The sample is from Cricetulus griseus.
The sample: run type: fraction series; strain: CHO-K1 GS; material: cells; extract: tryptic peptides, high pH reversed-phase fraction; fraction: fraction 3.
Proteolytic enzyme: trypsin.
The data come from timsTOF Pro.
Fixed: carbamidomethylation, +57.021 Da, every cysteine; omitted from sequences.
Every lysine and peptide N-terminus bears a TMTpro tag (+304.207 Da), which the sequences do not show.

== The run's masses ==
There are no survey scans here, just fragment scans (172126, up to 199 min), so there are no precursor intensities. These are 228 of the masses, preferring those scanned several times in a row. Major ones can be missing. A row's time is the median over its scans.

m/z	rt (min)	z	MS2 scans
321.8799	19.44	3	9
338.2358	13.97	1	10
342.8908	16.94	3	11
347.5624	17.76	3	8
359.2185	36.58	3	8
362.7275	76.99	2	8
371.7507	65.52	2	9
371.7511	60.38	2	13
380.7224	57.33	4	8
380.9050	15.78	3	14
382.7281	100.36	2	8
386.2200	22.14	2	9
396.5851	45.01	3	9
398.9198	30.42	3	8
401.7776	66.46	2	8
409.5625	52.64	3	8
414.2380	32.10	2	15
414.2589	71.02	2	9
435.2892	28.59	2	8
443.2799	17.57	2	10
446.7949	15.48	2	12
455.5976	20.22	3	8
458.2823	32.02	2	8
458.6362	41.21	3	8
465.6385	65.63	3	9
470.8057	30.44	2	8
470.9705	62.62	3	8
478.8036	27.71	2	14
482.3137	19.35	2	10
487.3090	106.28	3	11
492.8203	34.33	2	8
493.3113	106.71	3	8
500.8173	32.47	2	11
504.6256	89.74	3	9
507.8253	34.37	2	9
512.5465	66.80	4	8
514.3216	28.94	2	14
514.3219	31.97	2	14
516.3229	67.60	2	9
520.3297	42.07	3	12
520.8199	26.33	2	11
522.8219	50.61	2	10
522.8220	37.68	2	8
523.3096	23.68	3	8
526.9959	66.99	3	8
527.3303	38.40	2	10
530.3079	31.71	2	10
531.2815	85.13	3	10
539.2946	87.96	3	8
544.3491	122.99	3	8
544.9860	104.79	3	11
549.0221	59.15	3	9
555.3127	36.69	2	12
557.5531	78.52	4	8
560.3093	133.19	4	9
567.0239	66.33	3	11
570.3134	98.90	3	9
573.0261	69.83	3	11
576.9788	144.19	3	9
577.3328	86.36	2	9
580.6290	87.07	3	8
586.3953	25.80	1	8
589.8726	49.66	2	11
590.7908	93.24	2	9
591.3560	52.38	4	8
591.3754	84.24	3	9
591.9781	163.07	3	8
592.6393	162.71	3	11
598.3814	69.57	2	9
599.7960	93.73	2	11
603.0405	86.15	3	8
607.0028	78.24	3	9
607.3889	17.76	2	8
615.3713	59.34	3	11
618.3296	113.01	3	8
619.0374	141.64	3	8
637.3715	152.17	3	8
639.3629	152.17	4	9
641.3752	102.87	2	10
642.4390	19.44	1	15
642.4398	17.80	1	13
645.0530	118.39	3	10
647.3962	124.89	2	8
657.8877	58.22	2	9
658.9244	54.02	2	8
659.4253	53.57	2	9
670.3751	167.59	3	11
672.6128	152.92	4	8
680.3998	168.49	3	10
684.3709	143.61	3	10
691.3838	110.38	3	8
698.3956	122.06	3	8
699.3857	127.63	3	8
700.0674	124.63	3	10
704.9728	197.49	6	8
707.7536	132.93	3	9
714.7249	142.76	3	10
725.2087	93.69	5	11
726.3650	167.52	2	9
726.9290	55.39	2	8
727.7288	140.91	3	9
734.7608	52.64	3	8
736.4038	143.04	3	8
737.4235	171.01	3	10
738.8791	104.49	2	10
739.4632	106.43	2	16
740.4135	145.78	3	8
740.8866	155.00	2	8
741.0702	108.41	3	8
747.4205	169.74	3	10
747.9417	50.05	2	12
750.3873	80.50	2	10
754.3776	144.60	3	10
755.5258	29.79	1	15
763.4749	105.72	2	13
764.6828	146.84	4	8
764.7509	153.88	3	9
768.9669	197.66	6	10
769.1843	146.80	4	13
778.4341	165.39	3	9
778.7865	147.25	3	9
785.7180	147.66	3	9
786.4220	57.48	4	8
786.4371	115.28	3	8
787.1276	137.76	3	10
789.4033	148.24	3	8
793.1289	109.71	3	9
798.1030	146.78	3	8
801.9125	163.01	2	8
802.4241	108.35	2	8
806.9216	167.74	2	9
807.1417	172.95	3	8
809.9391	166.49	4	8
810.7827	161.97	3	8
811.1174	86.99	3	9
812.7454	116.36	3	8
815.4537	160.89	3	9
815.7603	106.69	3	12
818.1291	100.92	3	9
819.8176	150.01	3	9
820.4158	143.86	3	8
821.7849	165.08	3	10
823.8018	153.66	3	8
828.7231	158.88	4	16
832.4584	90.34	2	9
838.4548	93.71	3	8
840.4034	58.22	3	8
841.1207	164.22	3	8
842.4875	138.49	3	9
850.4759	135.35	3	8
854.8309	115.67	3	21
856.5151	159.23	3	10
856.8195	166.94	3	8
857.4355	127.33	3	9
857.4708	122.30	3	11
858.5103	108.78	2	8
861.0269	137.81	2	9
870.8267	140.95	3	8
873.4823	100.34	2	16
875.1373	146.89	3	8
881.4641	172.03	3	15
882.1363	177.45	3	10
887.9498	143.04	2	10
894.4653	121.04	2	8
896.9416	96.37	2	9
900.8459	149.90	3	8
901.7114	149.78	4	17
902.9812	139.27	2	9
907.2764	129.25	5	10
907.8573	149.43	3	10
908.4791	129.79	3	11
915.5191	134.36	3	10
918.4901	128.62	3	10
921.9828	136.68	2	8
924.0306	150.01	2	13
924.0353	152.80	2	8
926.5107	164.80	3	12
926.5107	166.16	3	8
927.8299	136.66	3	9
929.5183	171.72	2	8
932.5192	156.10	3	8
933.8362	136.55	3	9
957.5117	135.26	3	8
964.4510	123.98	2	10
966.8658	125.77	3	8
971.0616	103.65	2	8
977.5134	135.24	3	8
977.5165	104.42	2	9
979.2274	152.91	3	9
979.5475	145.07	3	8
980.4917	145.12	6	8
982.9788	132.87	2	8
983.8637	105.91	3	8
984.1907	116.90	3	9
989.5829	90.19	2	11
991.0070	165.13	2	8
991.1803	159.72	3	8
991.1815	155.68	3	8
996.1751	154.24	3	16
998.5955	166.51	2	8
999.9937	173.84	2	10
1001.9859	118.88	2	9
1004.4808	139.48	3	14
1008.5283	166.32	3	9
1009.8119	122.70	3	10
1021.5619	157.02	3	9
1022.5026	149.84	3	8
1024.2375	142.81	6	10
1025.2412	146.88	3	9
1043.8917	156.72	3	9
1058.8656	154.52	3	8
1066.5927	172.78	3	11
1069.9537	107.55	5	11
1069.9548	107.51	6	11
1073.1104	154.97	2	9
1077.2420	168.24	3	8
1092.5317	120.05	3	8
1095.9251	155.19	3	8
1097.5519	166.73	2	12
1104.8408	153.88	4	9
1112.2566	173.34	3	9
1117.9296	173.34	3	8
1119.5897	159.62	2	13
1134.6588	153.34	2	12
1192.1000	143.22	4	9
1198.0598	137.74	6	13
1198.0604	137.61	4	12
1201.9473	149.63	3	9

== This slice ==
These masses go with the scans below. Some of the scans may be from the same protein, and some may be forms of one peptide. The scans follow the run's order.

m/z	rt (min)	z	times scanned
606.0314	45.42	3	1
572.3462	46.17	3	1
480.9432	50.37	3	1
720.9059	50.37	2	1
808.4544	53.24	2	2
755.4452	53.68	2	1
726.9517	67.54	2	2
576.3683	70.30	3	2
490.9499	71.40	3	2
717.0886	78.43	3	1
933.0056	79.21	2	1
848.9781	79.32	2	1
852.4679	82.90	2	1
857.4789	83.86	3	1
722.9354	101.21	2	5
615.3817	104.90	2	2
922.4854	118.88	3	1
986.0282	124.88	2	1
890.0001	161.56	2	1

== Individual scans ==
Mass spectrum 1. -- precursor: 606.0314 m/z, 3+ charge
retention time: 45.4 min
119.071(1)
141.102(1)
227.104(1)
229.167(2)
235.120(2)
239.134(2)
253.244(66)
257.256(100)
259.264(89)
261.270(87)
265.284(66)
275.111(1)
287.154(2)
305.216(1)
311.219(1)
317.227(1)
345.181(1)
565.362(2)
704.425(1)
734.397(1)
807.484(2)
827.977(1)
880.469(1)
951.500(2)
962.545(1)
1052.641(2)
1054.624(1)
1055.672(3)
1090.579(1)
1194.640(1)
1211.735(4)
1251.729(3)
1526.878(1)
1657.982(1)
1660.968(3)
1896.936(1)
Potential peptides: no peptide assigned

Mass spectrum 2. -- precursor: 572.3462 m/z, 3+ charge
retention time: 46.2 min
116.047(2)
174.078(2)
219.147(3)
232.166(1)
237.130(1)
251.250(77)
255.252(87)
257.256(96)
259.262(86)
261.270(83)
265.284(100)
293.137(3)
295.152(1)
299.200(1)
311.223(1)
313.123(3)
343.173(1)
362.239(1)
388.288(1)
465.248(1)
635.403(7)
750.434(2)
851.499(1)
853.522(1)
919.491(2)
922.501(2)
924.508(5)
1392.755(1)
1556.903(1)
Potential peptides:
1. GGNKDPSK | good, 90%
Peak annotations:
635.403	y3+ +PSK
750.434	y4+ +D
362.239	b1+ +G

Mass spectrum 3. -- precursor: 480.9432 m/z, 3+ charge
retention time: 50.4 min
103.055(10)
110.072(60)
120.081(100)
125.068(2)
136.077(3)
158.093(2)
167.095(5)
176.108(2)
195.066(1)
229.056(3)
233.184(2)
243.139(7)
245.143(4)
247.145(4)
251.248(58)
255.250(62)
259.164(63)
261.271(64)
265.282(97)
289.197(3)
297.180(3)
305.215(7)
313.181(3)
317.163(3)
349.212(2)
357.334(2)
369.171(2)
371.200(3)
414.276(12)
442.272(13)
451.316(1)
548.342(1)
Potential peptides:
1. HFTADNK | fair, 80%
2. anything else | speculative, 20%
Peak annotations:
451.316	y1+ +K
442.272	b1+ +H
548.342	y2-NH3+
414.276	a1+
110.072	imm H
120.081	imm F
305.215	tag ion

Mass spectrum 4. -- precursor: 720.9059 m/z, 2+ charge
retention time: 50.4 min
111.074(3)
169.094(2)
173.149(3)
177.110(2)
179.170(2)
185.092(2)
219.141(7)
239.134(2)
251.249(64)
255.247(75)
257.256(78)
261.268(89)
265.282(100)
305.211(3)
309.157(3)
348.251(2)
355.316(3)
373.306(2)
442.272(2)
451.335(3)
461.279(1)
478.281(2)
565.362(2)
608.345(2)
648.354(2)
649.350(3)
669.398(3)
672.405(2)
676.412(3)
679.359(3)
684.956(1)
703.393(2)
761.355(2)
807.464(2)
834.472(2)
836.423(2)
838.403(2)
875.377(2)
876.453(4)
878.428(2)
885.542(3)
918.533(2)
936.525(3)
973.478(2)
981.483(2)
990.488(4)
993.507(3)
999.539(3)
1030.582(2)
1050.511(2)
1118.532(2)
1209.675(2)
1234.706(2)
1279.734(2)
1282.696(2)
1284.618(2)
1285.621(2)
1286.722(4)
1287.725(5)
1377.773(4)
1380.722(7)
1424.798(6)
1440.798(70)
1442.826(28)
Potential peptides:
1. HFTADNK | fair, 80%
2. anything else | speculative, 20%
Peak annotations:
565.362	y2+ +NK
999.539	y6+
442.272	b1+ +H
876.453	b5+
990.488	b6+ +N
1440.798	precursor+
305.211	tag ion

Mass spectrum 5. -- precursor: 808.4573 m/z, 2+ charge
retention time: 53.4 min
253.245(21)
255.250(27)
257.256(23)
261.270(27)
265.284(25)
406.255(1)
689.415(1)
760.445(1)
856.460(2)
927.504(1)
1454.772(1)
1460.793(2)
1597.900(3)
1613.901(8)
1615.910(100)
Potential peptides:
1. TSPVASGSSSK | good, 90%
Peak annotations:
856.460	y6+
927.504	y7+ +A
406.255	b1+ +T
689.415	b4+ +SPV
760.445	b5+ +A

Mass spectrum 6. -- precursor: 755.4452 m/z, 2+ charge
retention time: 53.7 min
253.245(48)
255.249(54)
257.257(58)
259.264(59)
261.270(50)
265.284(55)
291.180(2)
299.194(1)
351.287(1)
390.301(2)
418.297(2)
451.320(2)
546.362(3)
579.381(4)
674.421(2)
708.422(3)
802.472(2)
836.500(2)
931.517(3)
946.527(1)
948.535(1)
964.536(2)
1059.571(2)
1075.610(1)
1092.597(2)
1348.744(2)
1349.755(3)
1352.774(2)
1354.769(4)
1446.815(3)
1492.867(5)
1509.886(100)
Potential peptides:
1. IQQQEQK | good, 90%
Peak annotations:
451.320	y1+ +K
579.381	y2+ +Q
708.422	y3+ +E
964.536	y5+ +QQ
1092.597	y6+ +Q
418.297	b1+ +I
546.362	b2+ +Q
674.421	b3+ +Q
802.472	b4+ +Q
931.517	b5+ +E
1059.571	b6+ +Q
946.527	y5-H2O+
390.301	a1+
1509.886	precursor+

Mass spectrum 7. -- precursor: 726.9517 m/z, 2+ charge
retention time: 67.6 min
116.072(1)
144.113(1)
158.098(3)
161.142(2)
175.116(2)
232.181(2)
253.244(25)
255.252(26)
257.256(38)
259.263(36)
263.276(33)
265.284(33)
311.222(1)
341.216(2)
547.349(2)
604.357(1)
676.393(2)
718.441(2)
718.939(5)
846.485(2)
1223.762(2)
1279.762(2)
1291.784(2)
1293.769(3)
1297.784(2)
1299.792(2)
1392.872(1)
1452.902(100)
Potential peptides:
1. LEEVAKR | good, 90%
Peak annotations:
175.116	y1+ +R
547.349	b2+ +LE
676.393	b3+ +E
846.485	b5+ +VA
718.441	precursor-NH3++
1452.902	precursor+

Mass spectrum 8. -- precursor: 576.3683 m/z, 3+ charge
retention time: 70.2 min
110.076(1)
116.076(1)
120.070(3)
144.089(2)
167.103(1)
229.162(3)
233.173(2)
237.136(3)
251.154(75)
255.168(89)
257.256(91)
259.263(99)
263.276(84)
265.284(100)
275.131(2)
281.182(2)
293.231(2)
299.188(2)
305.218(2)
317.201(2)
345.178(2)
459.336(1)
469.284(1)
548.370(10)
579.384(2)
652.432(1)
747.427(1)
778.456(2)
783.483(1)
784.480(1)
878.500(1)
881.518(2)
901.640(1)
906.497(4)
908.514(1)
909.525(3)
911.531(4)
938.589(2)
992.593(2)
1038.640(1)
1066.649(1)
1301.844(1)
Potential peptides:
1. KAEEIPK | good, 90%
Peak annotations:
548.370	y2+ +PK
1066.649	b4+
1038.640	a4+

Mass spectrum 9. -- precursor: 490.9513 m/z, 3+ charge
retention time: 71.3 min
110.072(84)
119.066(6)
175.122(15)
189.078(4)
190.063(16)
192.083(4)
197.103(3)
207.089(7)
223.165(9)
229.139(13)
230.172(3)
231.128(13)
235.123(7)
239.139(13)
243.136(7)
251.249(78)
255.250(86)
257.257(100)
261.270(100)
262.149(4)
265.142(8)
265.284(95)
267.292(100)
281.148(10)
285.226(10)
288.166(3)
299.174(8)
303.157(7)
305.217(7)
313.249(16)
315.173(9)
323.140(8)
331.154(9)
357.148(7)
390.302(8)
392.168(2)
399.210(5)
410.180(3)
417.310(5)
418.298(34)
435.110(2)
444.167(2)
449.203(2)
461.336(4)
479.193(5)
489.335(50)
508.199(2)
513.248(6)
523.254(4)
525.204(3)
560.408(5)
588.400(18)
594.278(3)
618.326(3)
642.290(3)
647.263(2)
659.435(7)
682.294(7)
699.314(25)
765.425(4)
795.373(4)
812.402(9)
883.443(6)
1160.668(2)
Potential peptides:
1. IAVALGENHSR | firm, 99%
Peak annotations:
175.122	y1+ +R
262.149	y2+ +S
399.210	y3+ +H
513.248	y4+ +N
642.290	y5+ +E
699.314	y6+ +G
812.402	y7+ +L
883.443	y8+ +A
418.298	b1+ +I
489.335	b2+ +A
588.400	b3+ +V
659.435	b4+ +A
682.294	y6-NH3+
795.373	y7-NH3+
390.302	a1+
461.336	a2+
560.408	a3+
110.072	imm H

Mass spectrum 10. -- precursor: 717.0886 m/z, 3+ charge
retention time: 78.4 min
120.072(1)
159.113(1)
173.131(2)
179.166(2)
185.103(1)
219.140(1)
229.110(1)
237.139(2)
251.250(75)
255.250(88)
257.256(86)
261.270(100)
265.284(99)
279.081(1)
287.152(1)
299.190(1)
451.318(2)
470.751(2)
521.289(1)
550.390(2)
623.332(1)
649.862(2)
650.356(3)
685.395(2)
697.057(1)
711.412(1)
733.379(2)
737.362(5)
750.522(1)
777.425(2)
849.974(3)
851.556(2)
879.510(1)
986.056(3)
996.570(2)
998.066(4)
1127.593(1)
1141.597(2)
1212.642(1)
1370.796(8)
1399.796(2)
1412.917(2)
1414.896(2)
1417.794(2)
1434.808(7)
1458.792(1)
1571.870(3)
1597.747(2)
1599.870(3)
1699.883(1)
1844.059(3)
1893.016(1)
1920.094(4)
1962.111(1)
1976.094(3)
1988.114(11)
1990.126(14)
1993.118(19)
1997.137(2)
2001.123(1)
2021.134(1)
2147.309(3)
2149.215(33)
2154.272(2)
Potential peptides:
1. SETDKETSLVK | good, 90%
Peak annotations:
451.318	y1+ +K
550.390	y2+ +V
851.556	y5+ +TSL
1412.917	y7+ +KE
879.510	y10++ +ETD
521.289	b2+ +SE
737.362	b4+ +TD
649.862	b6++ +KE
1599.870	b9+ +TSL
849.974	b10++ +V
1571.870	a9+
711.412	precursor-NH3+++

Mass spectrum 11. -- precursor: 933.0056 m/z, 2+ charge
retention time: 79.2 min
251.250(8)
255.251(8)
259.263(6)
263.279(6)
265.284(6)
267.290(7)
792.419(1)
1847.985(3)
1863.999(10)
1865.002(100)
Potential peptides:
1. QNSSAPTSLALASASR | tentative, 60%
2. anything else | tentative, 40%
Peak annotations:
792.419	b5+
1865.002	precursor+

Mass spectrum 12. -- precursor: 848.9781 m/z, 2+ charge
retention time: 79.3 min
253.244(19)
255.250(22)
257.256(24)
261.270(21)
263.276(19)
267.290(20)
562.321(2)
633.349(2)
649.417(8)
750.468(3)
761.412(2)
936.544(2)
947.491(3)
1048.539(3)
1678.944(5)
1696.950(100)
Potential peptides:
1. EQAQWTPTK | good, 90%
Peak annotations:
649.417	y3+ +PTK
750.468	y4+ +T
936.544	y5+ +W
562.321	b2+ +EQ
633.349	b3+ +A
761.412	b4+ +Q
947.491	b5+ +W
1048.539	b6+ +T
1696.950	precursor+

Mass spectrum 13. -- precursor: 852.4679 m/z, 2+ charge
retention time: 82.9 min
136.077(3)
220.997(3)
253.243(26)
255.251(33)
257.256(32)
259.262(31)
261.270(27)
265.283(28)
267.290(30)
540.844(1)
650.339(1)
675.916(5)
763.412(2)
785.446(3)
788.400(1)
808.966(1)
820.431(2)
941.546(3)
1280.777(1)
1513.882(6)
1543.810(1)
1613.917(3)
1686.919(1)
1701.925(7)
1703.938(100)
Potential peptides:
1. CGQLGVGNYK | good, 90%
Peak annotations:
785.446	y4+
941.546	y6+ +GV
763.412	b4+
820.431	b5+ +G
1703.938	precursor+
136.077	imm Y

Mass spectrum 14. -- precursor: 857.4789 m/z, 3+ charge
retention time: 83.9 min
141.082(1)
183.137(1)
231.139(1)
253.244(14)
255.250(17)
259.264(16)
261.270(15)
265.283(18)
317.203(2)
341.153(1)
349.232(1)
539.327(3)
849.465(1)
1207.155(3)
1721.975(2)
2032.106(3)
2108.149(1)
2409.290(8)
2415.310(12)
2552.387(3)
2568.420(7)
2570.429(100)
Potential peptides:
1. ASVASEVSTTSSTSKPPIGR | tentative, 60%
2. anything else | tentative, 40%
Peak annotations:
539.327	y5+
1721.975	y14+
2108.149	y18+
849.465	b6+
2032.106	b15+
2570.429	precursor+

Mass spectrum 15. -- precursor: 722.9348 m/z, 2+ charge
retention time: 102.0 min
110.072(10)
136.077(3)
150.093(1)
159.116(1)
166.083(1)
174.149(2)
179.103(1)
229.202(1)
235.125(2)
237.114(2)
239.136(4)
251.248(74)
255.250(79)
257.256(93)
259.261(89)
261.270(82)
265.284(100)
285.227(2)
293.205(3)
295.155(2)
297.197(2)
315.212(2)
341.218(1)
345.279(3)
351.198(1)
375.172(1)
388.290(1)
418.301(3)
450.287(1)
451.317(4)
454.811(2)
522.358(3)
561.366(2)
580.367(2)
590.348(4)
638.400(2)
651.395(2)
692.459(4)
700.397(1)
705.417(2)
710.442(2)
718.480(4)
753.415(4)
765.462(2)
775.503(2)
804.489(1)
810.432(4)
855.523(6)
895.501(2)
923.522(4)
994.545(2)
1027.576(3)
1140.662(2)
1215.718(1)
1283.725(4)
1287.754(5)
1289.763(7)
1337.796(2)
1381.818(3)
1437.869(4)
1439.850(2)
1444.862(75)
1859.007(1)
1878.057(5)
Potential peptides:
1. LGDYGLAK | good, 90%
Peak annotations:
451.317	y1+ +K
522.358	y2+ +A
692.459	y4+ +GL
855.523	y5+ +Y
1027.576	y7+ +GD
418.301	b1+ +L
590.348	b3+ +GD
753.415	b4+ +Y
810.432	b5+ +G
923.522	b6+ +L
994.545	b7+ +A
1444.862	precursor+
136.077	imm Y

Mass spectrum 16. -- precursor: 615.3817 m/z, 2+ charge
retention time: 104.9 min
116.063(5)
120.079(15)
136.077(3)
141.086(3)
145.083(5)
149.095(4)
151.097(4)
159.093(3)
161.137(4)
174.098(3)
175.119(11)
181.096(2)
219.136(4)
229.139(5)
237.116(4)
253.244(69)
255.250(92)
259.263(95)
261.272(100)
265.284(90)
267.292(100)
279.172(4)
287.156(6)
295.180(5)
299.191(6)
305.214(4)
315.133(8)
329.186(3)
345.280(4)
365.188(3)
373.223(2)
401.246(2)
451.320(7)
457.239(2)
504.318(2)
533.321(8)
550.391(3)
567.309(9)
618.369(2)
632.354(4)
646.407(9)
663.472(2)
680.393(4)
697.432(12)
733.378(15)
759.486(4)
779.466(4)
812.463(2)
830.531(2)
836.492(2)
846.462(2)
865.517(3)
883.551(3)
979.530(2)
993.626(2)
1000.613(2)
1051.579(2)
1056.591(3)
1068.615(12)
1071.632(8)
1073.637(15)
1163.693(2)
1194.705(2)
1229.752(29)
Potential peptides:
1. IDLLAQPR | good, 90%
Peak annotations:
175.119	y1+ +R
697.432	y6+
812.463	y7+ +D
533.321	b2+ +ID
646.407	b3+ +L
759.486	b4+ +L
830.531	b5+ +A
1229.752	precursor+
305.214	tag ion

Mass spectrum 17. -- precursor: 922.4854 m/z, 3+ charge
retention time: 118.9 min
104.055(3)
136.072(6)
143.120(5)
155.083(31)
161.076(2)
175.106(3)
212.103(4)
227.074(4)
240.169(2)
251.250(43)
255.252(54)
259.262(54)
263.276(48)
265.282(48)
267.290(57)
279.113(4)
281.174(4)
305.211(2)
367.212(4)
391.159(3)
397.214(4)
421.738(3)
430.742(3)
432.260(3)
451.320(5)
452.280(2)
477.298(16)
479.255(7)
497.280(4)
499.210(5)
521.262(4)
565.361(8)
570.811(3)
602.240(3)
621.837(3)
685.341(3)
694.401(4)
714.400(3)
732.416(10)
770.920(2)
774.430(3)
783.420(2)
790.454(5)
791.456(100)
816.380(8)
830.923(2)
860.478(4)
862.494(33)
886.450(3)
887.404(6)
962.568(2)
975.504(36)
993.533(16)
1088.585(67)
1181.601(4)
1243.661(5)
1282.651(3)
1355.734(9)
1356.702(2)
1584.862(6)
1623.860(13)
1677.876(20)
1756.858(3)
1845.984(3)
Potential peptides:
1. ATPGTQDLPGIQTGMMAPENK | firm, 99%
Peak annotations:
451.320	y1+ +K
565.361	y2+ +N
694.401	y3+ +E
791.456	y4+ +P
862.494	y5+ +A
993.533	y6+ +M
1181.601	y8+ +GM
1282.651	y9+ +T
1677.876	y13+
477.298	b2+ +AT
732.416	b5+ +PGT
860.478	b6+ +Q
975.504	b7+ +D
1088.585	b8+ +L
1355.734	b11+ +PGI
1584.862	b13+ +QT
774.430	y4-NH3+
830.923	y13-NH3++
714.400	b5-H2O+
1623.860	b14-H2O+
155.083	internal PG
499.210	internal PGTQD
104.055	imm M
305.211	tag ion

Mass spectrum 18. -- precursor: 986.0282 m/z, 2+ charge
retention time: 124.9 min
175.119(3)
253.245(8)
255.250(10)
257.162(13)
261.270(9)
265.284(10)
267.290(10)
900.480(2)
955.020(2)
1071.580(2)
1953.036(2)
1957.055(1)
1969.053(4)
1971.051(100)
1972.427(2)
Potential peptides:
1. MYSTIPQASALDLTR | tentative, 60%
2. anything else | tentative, 40%
Peak annotations:
175.119	y1+ +R
1071.580	y10+
900.480	b5+
1971.051	precursor+

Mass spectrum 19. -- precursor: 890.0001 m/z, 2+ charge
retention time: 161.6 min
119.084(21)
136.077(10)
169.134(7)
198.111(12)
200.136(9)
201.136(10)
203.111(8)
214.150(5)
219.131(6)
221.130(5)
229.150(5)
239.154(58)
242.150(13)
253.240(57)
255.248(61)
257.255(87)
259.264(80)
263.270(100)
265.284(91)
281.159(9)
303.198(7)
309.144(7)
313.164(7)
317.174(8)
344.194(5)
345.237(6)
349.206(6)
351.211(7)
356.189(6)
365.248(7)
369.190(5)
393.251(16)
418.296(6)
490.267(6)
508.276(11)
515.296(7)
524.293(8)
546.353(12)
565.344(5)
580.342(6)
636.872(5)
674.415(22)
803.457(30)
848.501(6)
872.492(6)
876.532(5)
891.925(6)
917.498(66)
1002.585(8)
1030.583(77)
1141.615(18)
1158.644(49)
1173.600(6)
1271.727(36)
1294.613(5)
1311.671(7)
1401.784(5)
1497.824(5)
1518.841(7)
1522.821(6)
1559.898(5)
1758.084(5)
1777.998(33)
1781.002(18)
Potential peptides:
1. LQQENLQIFTQL | firm, 99%
Peak annotations:
508.276	y4+
418.296	b1+ +L
546.353	b2+ +Q
674.415	b3+ +Q
803.457	b4+ +E
917.498	b5+ +N
1030.583	b6+ +L
1158.644	b7+ +Q
1271.727	b8+ +I
242.150	y2-H2O+
490.267	y4-H2O+
1141.615	b7-NH3+
1002.585	a6+

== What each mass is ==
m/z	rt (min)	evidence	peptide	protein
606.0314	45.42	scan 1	unknown	-
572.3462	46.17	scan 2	GGNKDPSK	Cytochrome b5 type B (A0A8C2LQD7)
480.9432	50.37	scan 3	HFTADNK (uncertain)	Cytochrome b5 type B (A0A8C2LQD7), if the peptide is right
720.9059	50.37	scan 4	HFTADNK (uncertain)	Cytochrome b5 type B (A0A8C2LQD7), if the peptide is right
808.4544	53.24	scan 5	TSPVASGSSSK	Centrosomal protein of 170 kDa (G3H6L8)
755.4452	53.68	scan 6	IQQQEQK	Centrosomal protein of 170 kDa (G3H6L8)
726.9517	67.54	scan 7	LEEVAKR	Cytochrome b5 type B (A0A8C2LQD7)
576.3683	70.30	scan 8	KAEEIPK	Centrosomal protein of 170 kDa (G3H6L8)
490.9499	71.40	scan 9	IAVALGENHSR	Ipo13
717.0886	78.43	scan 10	SETDKETSLVK	Centrosomal protein of 170 kDa (G3H6L8)
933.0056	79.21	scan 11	QNSSAPTSLALASASR (uncertain)	Centrosomal protein of 170 kDa (G3H6L8), if the peptide is right
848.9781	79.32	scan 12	EQAQWTPTK	Centrosomal protein of 170 kDa (G3H6L8)
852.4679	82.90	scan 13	CGQLGVGNYK	Nek9
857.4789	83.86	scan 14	ASVASEVSTTSSTSKPPIGR (uncertain)	Centrosomal protein of 170 kDa (G3H6L8), if the peptide is right
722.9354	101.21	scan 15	LGDYGLAK	Nek9
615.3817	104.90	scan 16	IDLLAQPR	Centrosomal protein of 170 kDa (G3H6L8)
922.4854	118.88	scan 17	ATPGTQDLPGIQTGMMAPENK	Centrosomal protein of 170 kDa (G3H6L8)
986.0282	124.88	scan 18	MYSTIPQASALDLTR (uncertain)	Ipo13, if the peptide is right
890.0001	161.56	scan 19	LQQENLQIFTQL	Nek9

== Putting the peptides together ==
- Scans 2 and 7: 2 peptides of Cytochrome b5 type B (LOC113836502, A0A8C2LQD7). These scans cover residues 25-31 and 105-112 of its 147 residues. Scans 3 and 4 may belong here too.
- Scans 5, 6, 8, 10, 12, 16 and 17: 7 peptides of Centrosomal protein of 170 kDa (I79_005983, G3H6L8). These scans cover residues 311-331, 788-798, 804-819, 867-873, 1132-1142 and 1201-1208 of its 1638 residues. Scans 11 and 14 may belong here too.
- Scans 13, 15 and 19: 3 peptides of Serine/threonine-protein kinase Nek9 (Nek9, A0A8C2QLT0). These scans cover residues 191-198, 625-634 and 912-923 of its 975 residues.